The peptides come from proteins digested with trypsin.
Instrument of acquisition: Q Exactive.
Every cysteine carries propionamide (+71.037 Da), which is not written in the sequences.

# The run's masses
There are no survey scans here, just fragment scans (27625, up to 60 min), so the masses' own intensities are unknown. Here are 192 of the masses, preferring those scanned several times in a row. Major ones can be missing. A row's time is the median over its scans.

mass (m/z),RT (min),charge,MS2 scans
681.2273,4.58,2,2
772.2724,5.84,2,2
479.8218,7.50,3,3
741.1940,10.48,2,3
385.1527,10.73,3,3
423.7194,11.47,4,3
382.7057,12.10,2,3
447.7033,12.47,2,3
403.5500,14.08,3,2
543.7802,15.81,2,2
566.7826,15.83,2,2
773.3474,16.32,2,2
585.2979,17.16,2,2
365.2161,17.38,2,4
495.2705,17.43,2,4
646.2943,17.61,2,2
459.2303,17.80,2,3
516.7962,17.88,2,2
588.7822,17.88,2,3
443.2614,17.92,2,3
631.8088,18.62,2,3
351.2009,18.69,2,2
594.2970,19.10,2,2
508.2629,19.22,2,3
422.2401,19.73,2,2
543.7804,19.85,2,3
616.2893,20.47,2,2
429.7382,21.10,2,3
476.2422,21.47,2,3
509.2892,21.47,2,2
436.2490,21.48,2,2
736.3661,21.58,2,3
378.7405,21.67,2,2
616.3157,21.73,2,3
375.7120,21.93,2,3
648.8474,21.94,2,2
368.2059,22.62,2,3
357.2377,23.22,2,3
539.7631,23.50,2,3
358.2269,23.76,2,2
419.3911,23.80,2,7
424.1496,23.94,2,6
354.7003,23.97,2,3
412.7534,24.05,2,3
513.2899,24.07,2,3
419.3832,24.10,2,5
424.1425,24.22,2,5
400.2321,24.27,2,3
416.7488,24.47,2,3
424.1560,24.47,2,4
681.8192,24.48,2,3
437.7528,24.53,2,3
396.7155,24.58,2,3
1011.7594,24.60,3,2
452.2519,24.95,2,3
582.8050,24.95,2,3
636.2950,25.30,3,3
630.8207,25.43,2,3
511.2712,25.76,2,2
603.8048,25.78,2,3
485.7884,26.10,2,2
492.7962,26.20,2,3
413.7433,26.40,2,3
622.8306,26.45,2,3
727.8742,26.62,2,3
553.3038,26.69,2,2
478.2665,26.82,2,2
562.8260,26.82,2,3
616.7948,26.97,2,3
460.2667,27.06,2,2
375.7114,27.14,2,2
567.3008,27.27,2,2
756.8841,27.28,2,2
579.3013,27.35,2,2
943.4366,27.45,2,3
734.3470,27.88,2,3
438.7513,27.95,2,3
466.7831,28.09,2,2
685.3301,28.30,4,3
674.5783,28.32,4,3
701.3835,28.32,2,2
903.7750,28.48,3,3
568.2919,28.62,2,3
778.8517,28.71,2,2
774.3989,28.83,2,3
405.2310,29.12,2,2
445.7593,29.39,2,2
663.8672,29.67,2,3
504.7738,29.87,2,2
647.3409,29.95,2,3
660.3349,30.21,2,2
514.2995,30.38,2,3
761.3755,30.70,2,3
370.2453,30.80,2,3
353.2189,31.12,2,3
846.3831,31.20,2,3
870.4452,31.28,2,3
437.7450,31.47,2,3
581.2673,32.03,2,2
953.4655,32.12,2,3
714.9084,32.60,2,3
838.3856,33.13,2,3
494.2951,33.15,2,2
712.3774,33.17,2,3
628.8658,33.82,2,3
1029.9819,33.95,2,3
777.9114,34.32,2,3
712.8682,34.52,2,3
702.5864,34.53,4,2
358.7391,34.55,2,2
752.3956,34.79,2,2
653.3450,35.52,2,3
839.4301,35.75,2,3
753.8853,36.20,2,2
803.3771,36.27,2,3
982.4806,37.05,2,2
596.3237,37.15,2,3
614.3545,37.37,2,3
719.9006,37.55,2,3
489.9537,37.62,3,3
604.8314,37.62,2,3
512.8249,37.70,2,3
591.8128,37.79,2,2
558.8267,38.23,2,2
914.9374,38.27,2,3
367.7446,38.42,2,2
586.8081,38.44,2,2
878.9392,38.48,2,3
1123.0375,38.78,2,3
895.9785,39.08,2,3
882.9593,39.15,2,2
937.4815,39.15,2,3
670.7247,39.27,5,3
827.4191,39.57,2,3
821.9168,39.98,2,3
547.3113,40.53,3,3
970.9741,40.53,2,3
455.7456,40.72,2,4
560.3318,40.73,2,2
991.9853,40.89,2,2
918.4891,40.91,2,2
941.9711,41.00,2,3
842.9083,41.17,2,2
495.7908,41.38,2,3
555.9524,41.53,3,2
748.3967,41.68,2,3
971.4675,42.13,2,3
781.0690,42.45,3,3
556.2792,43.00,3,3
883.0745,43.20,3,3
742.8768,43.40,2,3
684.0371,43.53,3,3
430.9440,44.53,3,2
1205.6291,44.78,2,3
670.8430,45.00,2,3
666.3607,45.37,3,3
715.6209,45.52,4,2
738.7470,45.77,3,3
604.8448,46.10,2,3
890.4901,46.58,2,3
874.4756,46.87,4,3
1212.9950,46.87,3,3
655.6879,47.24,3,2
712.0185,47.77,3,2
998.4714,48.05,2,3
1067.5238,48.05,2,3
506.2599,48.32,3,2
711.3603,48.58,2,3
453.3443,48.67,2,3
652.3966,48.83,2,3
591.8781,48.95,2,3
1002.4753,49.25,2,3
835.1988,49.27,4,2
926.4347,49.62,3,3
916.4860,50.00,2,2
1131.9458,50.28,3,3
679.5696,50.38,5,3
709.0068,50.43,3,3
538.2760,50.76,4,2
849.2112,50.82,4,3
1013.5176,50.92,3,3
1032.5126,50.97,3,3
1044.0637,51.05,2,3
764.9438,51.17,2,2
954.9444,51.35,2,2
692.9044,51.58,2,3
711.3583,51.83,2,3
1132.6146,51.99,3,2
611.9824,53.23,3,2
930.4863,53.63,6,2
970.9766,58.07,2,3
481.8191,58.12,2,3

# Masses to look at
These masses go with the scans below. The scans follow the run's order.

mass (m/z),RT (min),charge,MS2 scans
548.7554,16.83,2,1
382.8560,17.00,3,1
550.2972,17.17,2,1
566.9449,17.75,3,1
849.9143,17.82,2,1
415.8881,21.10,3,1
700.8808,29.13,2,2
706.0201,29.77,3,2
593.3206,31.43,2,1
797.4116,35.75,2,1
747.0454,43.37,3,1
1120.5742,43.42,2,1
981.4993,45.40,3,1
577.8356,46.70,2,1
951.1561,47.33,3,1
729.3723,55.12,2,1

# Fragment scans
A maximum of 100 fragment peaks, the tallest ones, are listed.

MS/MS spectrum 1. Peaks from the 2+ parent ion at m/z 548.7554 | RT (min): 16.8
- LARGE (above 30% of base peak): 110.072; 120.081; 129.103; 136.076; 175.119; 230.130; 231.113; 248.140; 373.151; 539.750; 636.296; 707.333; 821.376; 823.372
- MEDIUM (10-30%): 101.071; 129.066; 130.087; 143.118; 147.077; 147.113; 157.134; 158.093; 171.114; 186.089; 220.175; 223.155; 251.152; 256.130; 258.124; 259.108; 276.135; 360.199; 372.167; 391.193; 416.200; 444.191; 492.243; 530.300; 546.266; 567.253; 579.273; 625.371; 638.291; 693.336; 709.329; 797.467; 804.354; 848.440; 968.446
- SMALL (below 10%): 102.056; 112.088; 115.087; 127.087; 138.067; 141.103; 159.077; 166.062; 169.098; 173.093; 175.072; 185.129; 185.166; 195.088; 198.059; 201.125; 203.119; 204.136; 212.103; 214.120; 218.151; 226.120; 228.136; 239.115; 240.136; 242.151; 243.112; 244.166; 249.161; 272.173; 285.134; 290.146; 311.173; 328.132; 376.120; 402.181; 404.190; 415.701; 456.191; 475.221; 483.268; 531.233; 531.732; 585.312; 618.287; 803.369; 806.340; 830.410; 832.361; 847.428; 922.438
Annotation:
a1	101.071
R-NH3 immonium	112.088
F immonium	120.081
int AG	129.066
y1-NH3	158.093
y1	175.119
int NA	186.089
a2	248.140
b2-H2O	258.124
b2-NH3	259.108
b2	276.135
y2	290.146
b3-H2O	372.167
b3-NH3	373.151
y3	391.193
b4-NH3	444.191
y4	492.243
precursor-H2O 2+	539.750
y5	579.273
y6-H2O	618.287
y6	636.296
y7	707.333
y8-H2O	803.369
y8-NH3	804.354
y8	821.376
y9	968.446
Suggested sequence: QFNAGSTTDR - 0.99

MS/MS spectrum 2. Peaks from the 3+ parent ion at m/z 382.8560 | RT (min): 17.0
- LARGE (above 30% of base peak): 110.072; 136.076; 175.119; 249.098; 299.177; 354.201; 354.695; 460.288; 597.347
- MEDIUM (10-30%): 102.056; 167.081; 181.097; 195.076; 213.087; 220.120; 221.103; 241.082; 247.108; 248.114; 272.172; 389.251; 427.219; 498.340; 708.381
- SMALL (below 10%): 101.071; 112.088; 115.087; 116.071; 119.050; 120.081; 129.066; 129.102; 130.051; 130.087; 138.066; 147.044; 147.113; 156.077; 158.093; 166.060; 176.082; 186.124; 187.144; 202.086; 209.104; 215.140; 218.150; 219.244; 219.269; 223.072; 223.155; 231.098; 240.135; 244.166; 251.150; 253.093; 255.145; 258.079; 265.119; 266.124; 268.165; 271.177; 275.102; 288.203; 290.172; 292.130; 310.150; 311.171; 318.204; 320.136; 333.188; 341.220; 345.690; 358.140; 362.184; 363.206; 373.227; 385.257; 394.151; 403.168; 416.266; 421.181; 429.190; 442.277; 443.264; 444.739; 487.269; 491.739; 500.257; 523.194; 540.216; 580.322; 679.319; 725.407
Annotation:
Q immonium	101.071
a1	102.056
H immonium	110.072
R-NH3 immonium	112.088
Y immonium	136.076
y1-NH3	158.093
y1	175.119
y3-H2O 2+	186.124
int TL-CO	187.144
int HA	209.104
int TL	215.140
a2	231.098
b2-H2O	241.082
int QH	266.124
y2-NH3	271.177
y2	288.203
y5-H2O 2+	290.172
int YQ	292.130
y5 2+	299.177
int HAT	310.150
y6-H2O 2+	354.201
y6-NH3 2+	354.695
y6 2+	363.206
y3	389.251
b7-H2O 2+	421.181
int YQH	429.190
y4-H2O	442.277
y4-NH3	443.264
y7 2+	444.739
y4	460.288
y8-H2O 2+	500.257
y5-NH3	580.322
y5	597.347
y6-NH3	708.381
y6	725.407
Suggested sequence: EEYQHATLR - 0.99

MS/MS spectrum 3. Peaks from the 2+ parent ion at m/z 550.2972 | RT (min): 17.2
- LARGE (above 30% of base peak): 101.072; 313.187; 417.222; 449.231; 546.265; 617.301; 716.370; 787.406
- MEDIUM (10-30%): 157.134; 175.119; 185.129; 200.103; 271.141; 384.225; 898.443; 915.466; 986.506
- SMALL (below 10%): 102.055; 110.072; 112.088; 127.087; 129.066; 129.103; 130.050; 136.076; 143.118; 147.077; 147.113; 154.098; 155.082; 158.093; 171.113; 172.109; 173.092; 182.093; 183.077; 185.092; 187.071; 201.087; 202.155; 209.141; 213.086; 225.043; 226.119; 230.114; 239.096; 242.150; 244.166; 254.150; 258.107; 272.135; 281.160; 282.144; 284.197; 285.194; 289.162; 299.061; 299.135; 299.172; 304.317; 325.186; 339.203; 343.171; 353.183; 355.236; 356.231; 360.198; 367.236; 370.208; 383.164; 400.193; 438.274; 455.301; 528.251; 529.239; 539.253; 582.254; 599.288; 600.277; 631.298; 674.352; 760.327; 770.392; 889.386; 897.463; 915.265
Annotation:
Q immonium	101.072
E immonium	102.055
R-NH3 immonium	112.088
int GA	129.066
int AV-CO	143.118
a2	157.134
y1-NH3	158.093
int AV	171.113
int AQ-CO	172.109
int AE-CO	173.092
y1	175.119
int AE-H2O	183.077
b2	185.129
int EG	187.071
int AQ	200.103
int AE	201.087
int AVA	242.150
int AEG	258.107
int AQA	271.141
y2-NH3	272.135
a3	285.194
y2	289.162
int QAV	299.172
b3	313.187
y3-NH3	343.171
a4	356.231
y3	360.198
int AQAV	370.208
b4	384.225
y4-NH3	400.193
y4	417.222
y9-H2O 2+	449.231
y5-H2O	528.251
y5-NH3	529.239
y5	546.265
y6-H2O	599.288
y6-NH3	600.277
y6	617.301
y7	716.370
y8	787.406
y9-H2O	897.463
y9-NH3	898.443
y9	915.466
y10	986.506
Suggested sequence: LAQAVAEGANR - 0.99

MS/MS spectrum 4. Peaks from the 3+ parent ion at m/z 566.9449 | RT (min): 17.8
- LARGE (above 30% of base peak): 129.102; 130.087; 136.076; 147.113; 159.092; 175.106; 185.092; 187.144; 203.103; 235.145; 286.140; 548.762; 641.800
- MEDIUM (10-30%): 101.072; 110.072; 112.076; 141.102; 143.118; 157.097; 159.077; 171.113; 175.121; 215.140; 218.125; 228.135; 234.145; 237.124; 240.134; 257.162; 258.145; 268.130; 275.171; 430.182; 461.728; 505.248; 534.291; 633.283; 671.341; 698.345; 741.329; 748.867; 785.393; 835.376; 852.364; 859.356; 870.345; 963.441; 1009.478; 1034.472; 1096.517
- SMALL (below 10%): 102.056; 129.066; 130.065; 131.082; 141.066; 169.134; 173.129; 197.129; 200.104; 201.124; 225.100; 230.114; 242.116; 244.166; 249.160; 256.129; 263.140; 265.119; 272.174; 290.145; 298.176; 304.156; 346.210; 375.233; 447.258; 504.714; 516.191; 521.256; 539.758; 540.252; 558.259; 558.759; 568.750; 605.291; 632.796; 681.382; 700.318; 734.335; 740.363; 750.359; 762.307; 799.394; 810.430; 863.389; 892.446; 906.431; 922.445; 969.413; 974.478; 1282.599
Annotation:
Q immonium	101.072
H immonium	110.072
y1-H2O	129.102
y1-NH3	130.087
y1	147.113
W immonium	159.092
a2	175.106
b2-H2O	185.092
int TL-CO	187.144
int TL-H2O	197.129
int AQ	200.104
b2	203.103
int TL	215.140
int SH	225.100
y2-H2O	257.162
y2-NH3	258.145
y2	275.171
b3-H2O	286.140
b3	304.156
y3	346.210
y4	447.258
y8 2+	461.728
y9 2+	505.248
y5	534.291
y10-H2O 2+	539.758
y10-NH3 2+	540.252
y10 2+	548.762
y11-H2O 2+	632.796
y11-NH3 2+	633.283
y11 2+	641.800
y12 2+	698.345
y13-NH3 2+	740.363
y13 2+	748.867
y7	785.393
y14 2+	799.394
y8	922.445
y9	1009.478
y10	1096.517
y11	1282.599
Suggested sequence: TTTLWSSHNHSTAQK - 0.99

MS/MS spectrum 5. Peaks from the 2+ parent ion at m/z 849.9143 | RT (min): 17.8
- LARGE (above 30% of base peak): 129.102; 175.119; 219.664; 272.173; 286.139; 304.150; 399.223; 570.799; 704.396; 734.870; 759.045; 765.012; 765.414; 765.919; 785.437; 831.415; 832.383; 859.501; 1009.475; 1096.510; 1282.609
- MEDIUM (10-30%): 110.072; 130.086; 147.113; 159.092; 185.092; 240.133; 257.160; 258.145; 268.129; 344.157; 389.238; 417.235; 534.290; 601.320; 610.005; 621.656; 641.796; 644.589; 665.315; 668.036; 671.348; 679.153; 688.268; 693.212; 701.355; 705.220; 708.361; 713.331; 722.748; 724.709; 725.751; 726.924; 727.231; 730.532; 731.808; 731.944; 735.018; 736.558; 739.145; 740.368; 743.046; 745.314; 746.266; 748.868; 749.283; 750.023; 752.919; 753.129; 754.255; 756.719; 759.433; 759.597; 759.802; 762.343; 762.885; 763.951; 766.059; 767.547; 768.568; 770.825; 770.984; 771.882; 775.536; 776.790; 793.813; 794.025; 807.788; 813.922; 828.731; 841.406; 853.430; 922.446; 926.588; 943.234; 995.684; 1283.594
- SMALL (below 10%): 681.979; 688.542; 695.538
The same neutral mass as scan 4, at another charge and at about the same time. The peaks in common include that scan's y1, y5, y8, y9, y10, y11, y11 2+ and y13 2+.
Annotation:
H immonium	110.072
y1-H2O	129.102
y1-NH3	130.086
y1	147.113
W immonium	159.092
b2-H2O	185.092
y2-H2O	257.160
y2-NH3	258.145
b3-H2O	286.139
b3	304.150
a4	389.238
b4-H2O	399.223
b4	417.235
y5	534.290
y11 2+	641.796
y6	671.348
y13 2+	748.868
precursor-NH3 2+	841.406
y8	922.446
y9	1009.475
y10	1096.510
y11	1282.609
Suggested sequence: TTTLWSSHNHSTAQK - 0.99

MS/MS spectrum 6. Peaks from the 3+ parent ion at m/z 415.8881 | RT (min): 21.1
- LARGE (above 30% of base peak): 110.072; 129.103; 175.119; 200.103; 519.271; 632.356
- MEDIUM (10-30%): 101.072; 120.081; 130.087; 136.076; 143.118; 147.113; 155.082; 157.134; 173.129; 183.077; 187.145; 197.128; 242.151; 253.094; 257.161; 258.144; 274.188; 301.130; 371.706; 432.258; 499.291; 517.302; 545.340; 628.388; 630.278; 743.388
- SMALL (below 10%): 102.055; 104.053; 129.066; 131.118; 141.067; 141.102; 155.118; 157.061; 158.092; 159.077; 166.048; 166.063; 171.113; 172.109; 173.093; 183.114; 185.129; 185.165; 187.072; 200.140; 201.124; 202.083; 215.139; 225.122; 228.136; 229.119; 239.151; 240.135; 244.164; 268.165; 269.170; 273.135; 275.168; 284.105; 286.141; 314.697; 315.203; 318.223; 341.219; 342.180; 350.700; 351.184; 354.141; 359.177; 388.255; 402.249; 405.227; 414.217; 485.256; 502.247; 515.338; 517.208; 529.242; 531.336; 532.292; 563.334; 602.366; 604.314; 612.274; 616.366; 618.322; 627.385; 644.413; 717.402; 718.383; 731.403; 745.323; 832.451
Annotation:
Q immonium	101.072
E immonium	102.055
H immonium	110.072
y1-H2O	129.103
y1-NH3	130.087
Y immonium	136.076
y1	147.113
y2-H2O	257.161
y2-NH3	258.144
y2	275.168
y6-NH3 2+	350.700
int HDT	354.141
y3	388.255
b3	414.217
y8 2+	485.256
y4-H2O	499.291
int YHDT	517.208
y4	517.302
b4	529.242
b5-H2O	612.274
y5	616.366
b5	630.278
y6	717.402
y7	832.451
Suggested sequence: LYHDTVELQK - 0.99

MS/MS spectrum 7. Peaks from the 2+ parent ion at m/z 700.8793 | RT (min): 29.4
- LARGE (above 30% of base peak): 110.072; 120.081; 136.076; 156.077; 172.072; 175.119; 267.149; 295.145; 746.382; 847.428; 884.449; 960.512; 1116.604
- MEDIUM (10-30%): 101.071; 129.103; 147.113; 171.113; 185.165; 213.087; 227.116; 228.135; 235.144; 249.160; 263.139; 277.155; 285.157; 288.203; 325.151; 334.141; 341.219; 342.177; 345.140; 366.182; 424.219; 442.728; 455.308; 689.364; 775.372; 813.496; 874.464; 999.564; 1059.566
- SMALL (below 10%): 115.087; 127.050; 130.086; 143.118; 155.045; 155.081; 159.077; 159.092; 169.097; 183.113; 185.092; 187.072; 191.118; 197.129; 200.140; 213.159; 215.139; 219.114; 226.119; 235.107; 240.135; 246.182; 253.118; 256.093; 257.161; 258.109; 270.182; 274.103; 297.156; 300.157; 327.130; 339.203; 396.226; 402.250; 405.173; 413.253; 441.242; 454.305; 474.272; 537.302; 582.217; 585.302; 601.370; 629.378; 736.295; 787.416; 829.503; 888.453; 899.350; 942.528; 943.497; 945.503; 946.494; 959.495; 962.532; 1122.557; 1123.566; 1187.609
Annotation:
Q immonium	101.071
b2-NH3	155.045
b2	172.072
y1	175.119
a3	257.161
int IGV	270.182
b3	285.157
y2	288.203
int GEI	300.157
b4-NH3	325.151
b4	342.177
a5	413.253
y8 2+	424.219
b5	441.242
y4	474.272
b6-NH3	537.302
y5-NH3	585.302
y6	689.364
y7	746.382
y8	847.428
y9	960.512
y11	1116.604
Suggested sequence: GNIGVLTGSQGEIR - 0.99

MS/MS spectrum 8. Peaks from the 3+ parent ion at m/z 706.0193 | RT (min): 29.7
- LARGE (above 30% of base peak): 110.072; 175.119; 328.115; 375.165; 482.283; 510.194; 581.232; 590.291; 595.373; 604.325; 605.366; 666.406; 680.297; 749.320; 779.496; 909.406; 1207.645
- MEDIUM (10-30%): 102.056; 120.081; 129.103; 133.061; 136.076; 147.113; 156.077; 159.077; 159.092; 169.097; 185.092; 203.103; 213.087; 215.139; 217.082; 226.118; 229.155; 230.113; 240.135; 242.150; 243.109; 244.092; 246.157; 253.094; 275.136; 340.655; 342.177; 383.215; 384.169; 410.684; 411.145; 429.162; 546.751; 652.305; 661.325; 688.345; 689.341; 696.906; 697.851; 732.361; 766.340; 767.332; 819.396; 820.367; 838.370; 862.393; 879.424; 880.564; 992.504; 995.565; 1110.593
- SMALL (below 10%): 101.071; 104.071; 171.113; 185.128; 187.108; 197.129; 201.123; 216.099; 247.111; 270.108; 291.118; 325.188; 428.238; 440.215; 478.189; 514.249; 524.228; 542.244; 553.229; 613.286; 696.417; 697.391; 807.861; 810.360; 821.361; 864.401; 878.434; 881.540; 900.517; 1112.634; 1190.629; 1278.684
Annotation:
E immonium	102.056
H immonium	110.072
int SA	159.077
int AP	169.097
int AV	171.113
y1	175.119
int PD-CO	185.092
int LA	185.128
int VS	187.108
int TL-H2O	197.129
int PD	213.087
int TL	215.139
int DT	217.082
int SAA	230.113
int AAP	240.135
int AAV	242.150
y2	246.157
b2	253.094
b6 2+	291.118
int PDD	328.115
b7 2+	340.655
b8-H2O 2+	375.165
y3	383.215
b8 2+	384.169
b9-H2O 2+	410.684
int PDDT	429.162
y4	482.283
b5	510.194
int PDDTL	542.244
b6	581.232
y5	595.373
y11 2+	604.325
int PDDTLA	613.286
a7	652.305
y6	666.406
b7	680.297
b8-H2O	749.320
b8	767.332
y7	779.496
b9-H2O	820.367
b9	838.370
b10	909.406
y9	995.565
y10	1110.593
y11-NH3	1190.629
y11	1207.645
y12	1278.684
Suggested sequence: HDEGAAVSAAPDDTLAIVHAR - 0.99

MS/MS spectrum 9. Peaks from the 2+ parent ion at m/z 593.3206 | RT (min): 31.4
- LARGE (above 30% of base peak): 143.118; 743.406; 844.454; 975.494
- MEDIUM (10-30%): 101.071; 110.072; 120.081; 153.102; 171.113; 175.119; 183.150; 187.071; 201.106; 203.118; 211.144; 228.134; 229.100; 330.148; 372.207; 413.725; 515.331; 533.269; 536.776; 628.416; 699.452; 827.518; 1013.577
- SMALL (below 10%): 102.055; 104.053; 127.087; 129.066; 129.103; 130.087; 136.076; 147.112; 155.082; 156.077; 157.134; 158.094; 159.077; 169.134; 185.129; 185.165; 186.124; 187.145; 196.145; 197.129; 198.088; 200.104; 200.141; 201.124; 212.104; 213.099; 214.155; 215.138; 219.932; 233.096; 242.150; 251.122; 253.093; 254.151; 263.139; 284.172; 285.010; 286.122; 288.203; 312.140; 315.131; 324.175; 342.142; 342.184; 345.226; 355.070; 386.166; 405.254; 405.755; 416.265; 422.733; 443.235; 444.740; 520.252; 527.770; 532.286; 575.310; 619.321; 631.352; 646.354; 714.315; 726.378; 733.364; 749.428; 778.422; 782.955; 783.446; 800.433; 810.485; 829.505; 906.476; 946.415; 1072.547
Annotation:
M immonium	104.053
y1-NH3	158.094
y1	175.119
a2	183.150
b2	211.144
int PMT-H2O	312.140
b3-H2O	324.175
int PMT	330.148
b3	342.184
y7 2+	372.207
y8-H2O 2+	413.725
y8 2+	422.733
b4	443.235
y10-H2O 2+	527.770
y5	533.269
y10 2+	536.776
y6	646.354
y7-NH3	726.378
y7	743.406
y8	844.454
y9	975.494
y10	1072.547
Suggested sequence: LPMTPLTDAAR - 0.85

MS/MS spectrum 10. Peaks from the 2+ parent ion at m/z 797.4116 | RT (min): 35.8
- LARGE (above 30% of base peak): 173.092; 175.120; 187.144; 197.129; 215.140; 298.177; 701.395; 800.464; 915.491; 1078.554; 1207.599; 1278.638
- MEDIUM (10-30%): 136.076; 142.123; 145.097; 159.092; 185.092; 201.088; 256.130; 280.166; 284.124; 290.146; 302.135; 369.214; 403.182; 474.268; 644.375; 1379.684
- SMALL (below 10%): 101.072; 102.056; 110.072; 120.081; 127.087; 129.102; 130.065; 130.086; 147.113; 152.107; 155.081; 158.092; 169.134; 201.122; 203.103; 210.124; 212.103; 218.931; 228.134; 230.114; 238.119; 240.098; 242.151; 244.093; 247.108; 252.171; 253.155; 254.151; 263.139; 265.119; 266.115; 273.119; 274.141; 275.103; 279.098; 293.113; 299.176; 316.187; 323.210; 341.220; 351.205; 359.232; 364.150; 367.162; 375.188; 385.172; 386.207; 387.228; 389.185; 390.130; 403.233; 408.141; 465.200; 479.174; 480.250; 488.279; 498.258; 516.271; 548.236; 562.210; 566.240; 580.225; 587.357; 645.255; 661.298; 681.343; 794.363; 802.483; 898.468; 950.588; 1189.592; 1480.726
Annotation:
E immonium	102.056
Y immonium	136.076
int TA-CO	145.097
int TA-H2O	155.081
y1-NH3	158.092
int TA	173.092
y1	175.120
int TT-H2O	185.092
a2	187.144
b2-H2O	197.129
int AE	201.088
int TT	203.103
b2	215.140
int GGI	228.134
int GIA	242.151
int TTA-H2O	256.130
int EY-CO	265.119
y2-NH3	273.119
int TTA	274.141
int EY-H2O	275.103
int YD	279.098
int TAE-H2O	284.124
y2	290.146
int EY	293.113
b3-H2O	298.177
int TAE	302.135
b3	316.187
y7 2+	351.205
a4	359.232
int AEY	364.150
b4-H2O	369.214
y3-NH3	386.207
b4	387.228
int EYD-H2O	390.130
int TTAE	403.182
y3	403.233
int EYD	408.141
int TAEY	465.200
y4	474.268
b5-H2O	498.258
b5	516.271
y5	587.357
y6	644.375
y13-H2O 2+	681.343
y7	701.395
b7	794.363
y8	800.464
y9-NH3	898.468
y9	915.491
y10	1078.554
y11-H2O	1189.592
y11	1207.599
y12	1278.638
y13	1379.684
y14	1480.726
Suggested sequence: ITTAEYDVGGIAIDR - 0.99

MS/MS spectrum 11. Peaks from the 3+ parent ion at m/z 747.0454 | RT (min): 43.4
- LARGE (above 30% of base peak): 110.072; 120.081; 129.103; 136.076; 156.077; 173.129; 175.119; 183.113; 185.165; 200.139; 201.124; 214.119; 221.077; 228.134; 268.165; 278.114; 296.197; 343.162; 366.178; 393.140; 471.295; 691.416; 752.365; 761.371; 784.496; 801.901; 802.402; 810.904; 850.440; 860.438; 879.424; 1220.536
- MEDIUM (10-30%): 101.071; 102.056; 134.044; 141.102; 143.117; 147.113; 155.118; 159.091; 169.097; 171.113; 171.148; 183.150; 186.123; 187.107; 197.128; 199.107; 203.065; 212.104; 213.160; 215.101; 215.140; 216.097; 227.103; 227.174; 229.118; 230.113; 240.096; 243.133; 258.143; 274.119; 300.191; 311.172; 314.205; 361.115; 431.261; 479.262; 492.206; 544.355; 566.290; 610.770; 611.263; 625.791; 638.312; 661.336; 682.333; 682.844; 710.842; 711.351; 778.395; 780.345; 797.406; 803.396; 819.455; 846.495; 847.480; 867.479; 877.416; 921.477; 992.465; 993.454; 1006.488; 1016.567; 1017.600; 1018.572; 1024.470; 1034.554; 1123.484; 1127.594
Annotation:
E immonium	102.056
H immonium	110.072
F immonium	120.081
y1	134.044
a2	201.124
y2-H2O	203.065
y2	221.077
b2	229.118
int GTV	258.143
int TVV	300.191
b3	366.178
b4	479.262
b5	566.290
b11 2+	625.791
b12 2+	682.333
b13 2+	710.842
b14-H2O 2+	752.365
b14 2+	761.371
b15-H2O 2+	801.901
b15-H2O 2+ isotope	802.402
b15 2+	810.904
y8	819.455
b16 2+	860.438
b9-H2O	1006.488
b9	1024.470
Suggested sequence: LDHISSFSHPEIGTVVVSLSD - 0.99

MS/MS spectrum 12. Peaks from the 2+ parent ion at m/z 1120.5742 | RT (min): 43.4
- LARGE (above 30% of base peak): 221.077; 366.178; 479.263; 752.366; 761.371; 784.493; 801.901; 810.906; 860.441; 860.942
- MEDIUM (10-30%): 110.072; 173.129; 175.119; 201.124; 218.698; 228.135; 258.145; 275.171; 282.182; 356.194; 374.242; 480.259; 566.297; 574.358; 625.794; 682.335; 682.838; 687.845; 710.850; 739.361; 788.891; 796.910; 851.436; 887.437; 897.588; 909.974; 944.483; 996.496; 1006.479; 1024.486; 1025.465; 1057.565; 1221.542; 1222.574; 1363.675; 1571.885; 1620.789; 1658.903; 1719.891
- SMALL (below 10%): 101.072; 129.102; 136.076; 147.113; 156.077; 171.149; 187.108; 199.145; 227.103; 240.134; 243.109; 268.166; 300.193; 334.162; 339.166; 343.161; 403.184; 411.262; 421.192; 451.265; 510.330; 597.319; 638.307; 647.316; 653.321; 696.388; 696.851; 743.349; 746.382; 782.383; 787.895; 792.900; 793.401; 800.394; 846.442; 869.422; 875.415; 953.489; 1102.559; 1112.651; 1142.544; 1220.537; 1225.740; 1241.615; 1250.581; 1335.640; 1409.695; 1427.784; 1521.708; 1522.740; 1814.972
Annotation:
H immonium	110.072
int VV-CO	171.149
int VS	187.108
int VV	199.145
a2	201.124
y2	221.077
int PE	227.103
int GTV-H2O	240.134
int GTV	258.145
int TVV-H2O	282.182
int TVV	300.193
y3	334.162
b3	366.178
y4-H2O	403.184
y4	421.192
a4	451.265
b4	479.263
b5	566.297
b11 2+	625.794
b6	653.321
b12 2+	682.335
b12 2+ isotope	682.838
b13 2+	710.850
b14-H2O 2+	752.366
b14 2+	761.371
b7-H2O	782.383
b7	800.394
b15-H2O 2+	801.901
b15 2+	810.906
b16-H2O 2+	851.436
b16 2+	860.441
b16 2+ isotope	860.942
b8-H2O	869.422
b8	887.437
b17 2+	909.974
b18-H2O 2+	944.483
b18 2+	953.489
a9	996.496
b9-H2O	1006.479
b9	1024.486
b11	1250.581
b12	1363.675
b15	1620.789
b16	1719.891
Suggested sequence: LDHISSFSHPEIGTVVVSLSD selected as M+1 - 0.99

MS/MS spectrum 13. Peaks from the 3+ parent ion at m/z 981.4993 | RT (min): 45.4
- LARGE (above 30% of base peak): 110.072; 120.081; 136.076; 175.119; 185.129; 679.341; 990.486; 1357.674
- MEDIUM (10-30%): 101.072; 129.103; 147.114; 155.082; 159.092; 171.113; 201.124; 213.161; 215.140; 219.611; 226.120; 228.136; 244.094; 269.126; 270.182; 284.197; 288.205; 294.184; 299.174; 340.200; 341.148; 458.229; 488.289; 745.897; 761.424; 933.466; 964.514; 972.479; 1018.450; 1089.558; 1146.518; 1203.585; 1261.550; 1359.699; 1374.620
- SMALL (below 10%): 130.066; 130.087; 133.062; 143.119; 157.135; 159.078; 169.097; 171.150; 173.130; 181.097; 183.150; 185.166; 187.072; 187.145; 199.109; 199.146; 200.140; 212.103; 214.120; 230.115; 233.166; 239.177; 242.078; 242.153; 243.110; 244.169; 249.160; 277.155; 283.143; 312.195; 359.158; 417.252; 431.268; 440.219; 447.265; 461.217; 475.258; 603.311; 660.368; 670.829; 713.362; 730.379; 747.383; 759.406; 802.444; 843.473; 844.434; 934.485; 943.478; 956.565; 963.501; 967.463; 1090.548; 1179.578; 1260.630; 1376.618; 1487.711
Annotation:
Q immonium	101.072
F immonium	120.081
int AV-CO	143.119
int GP	155.082
a2	157.135
int AV	171.113
int VV-CO	171.150
y1	175.119
int TP-H2O	181.097
b2	185.129
int TP	199.109
int VV	199.146
int QT-H2O	212.103
int NV	214.120
int PQ	226.120
int QT	230.115
int GAI	242.153
int ANG	243.110
int PGN	269.126
int AVV	270.182
int GPQ	283.143
b3	284.197
y2	288.205
y3	417.252
y9-H2O 2+	458.229
y4	488.289
y6	660.368
y14-NH3 2+	670.829
y14 2+	679.341
y7	761.424
b9	843.473
y9	933.466
b10	956.565
y10-H2O	972.479
y10	990.486
y11	1089.558
y12	1203.585
y13	1260.630
y14	1357.674
Suggested sequence: IAVVFANGAIMDGPQTPGNVGGDTTAAELR - 0.99

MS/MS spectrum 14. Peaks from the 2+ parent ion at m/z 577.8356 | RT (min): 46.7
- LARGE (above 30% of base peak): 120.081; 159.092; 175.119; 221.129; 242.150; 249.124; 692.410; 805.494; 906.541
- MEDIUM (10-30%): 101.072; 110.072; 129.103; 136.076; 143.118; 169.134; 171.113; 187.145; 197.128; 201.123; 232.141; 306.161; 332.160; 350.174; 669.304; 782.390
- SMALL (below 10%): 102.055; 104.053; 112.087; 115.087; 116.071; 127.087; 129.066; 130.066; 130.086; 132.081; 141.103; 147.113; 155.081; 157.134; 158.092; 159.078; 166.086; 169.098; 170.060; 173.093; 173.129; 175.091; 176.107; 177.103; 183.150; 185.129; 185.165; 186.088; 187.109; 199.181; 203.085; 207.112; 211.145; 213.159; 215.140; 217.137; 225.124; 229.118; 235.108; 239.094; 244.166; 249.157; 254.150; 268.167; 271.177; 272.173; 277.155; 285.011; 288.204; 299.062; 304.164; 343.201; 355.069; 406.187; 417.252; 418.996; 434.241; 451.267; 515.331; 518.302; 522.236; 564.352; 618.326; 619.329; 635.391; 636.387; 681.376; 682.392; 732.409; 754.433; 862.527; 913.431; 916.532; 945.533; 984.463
Annotation:
int GA-CO	101.072
R-NH3 immonium	112.087
F immonium	120.081
int GA	129.066
Y immonium	136.076
int IG-CO	143.118
int AL-CO	157.134
y1-NH3	158.092
int IG	171.113
y1	175.119
int AL	185.129
int TI-CO	187.145
int TI-H2O	197.128
int TI	215.140
a2	221.129
int IGA	242.150
b2	249.124
y2-NH3	271.177
int LY	277.155
y2	288.204
b3-H2O	332.160
int TIGA	343.201
b3	350.174
y3-NH3	434.241
y3	451.267
y9-H2O 2+	518.302
y4	564.352
y5	635.391
y6	692.410
y7	805.494
y8	906.541
Suggested sequence: TFTIGALYLR - 0.99

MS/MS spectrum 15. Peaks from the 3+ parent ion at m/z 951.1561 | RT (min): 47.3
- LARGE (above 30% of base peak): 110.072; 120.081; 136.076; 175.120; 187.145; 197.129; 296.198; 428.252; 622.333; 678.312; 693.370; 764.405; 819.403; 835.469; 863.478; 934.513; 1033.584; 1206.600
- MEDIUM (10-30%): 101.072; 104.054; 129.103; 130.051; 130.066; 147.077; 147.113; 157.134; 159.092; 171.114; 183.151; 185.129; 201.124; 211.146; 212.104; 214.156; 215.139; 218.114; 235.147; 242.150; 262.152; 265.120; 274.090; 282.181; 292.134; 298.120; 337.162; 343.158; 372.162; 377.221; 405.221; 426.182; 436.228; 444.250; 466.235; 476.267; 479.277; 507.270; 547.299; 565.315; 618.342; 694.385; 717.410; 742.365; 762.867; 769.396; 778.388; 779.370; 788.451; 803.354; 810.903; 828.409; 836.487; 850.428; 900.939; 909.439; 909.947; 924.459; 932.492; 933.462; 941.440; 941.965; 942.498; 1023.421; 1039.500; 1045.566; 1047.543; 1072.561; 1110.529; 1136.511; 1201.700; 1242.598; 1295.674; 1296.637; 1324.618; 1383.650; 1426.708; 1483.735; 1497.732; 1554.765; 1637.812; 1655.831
Annotation:
Q immonium	101.072
M immonium	104.054
H immonium	110.072
F immonium	120.081
y1-NH3	130.051
Y immonium	136.076
y1	147.077
int LA-CO	157.134
int VA	171.114
int PL-CO	183.151
int LA	185.129
a2	187.145
b2-H2O	197.129
int TV	201.124
int PL	211.146
b2	215.139
y2	218.114
int AVA	242.150
int YT	265.120
int PLA	282.181
b3-H2O	296.198
int AAGH	337.162
y4	428.252
y5	565.315
y6	622.333
y7	693.370
b13 2+	742.365
y8	764.405
b15-H2O 2+	819.403
b15 2+	828.409
b7	835.469
y9	863.478
b16-H2O 2+	900.939
b16 2+	909.947
y10	934.513
y11	1033.584
b9	1047.543
b11	1295.674
b12	1426.708
b13	1483.735
b14	1554.765
b15-H2O	1637.812
b15	1655.831
Suggested sequence: LTVYTTRPDTFMGATYVAVAAGHPLAQ - 0.99

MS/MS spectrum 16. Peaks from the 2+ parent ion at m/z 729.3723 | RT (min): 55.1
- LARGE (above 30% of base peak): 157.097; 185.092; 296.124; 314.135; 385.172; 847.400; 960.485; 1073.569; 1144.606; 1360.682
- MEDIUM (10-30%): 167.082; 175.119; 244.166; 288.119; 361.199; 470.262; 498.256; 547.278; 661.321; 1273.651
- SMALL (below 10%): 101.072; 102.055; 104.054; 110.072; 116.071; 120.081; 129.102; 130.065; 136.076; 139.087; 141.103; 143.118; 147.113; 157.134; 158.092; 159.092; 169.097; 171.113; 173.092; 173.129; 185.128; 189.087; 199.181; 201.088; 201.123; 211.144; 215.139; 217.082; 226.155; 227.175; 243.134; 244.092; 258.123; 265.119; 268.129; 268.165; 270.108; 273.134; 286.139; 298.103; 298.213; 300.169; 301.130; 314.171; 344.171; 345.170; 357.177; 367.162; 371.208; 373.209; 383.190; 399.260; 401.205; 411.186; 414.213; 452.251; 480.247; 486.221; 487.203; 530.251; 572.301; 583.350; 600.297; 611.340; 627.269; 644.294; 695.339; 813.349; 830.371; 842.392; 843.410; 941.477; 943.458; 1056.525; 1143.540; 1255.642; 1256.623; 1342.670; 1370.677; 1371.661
Annotation:
E immonium	102.055
a2	157.097
int AI-CO	157.134
y1-NH3	158.092
W immonium	159.092
b2-H2O	167.082
int EA-CO	173.092
y1	175.119
b2	185.092
int AI	185.128
int SE-CO	189.087
int II-CO	199.181
int EA	201.088
int SE	217.082
int II	227.175
int SEA-H2O	270.108
int WN-CO	273.134
a3	286.139
int SEA	288.119
b3-H2O	296.124
int AII	298.213
int IW	300.169
int WN	301.130
b3	314.135
int EAI	314.171
y2-NH3	344.171
a4	357.177
y2	361.199
b4-H2O	367.162
b4	385.172
int SEAI	401.205
int IWN	414.213
a5	470.262
b5-H2O	480.247
b5	498.256
y3-NH3	530.251
y3	547.278
int IWNW	600.297
b6	611.340
y4-NH3	644.294
y4	661.321
y5-NH3	830.371
y5	847.400
y6-NH3	943.458
y6	960.485
y7	1073.569
y8	1144.606
y9-H2O	1255.642
y9-NH3	1256.623
y9	1273.651
y10-H2O	1342.670
y10	1360.682
Suggested sequence: PSEAIIWNWWR - 0.99

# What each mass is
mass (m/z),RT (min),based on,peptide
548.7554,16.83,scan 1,QFNAGSTTDR
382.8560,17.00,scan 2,EEYQHATLR
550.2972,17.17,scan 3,LAQAVAEGANR
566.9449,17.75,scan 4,TTTLWSSHNHSTAQK
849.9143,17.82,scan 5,TTTLWSSHNHSTAQK
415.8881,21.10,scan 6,LYHDTVELQK
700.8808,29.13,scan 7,GNIGVLTGSQGEIR
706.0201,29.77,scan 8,HDEGAAVSAAPDDTLAIVHAR
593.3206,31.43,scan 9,LPMTPLTDAAR
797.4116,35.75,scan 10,ITTAEYDVGGIAIDR
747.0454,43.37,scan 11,LDHISSFSHPEIGTVVVSLSD
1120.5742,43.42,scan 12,LDHISSFSHPEIGTVVVSLSD selected as M+1
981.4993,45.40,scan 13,IAVVFANGAIMDGPQTPGNVGGDTTAAELR
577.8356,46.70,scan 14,TFTIGALYLR
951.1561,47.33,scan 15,LTVYTTRPDTFMGATYVAVAAGHPLAQ
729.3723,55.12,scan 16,PSEAIIWNWWR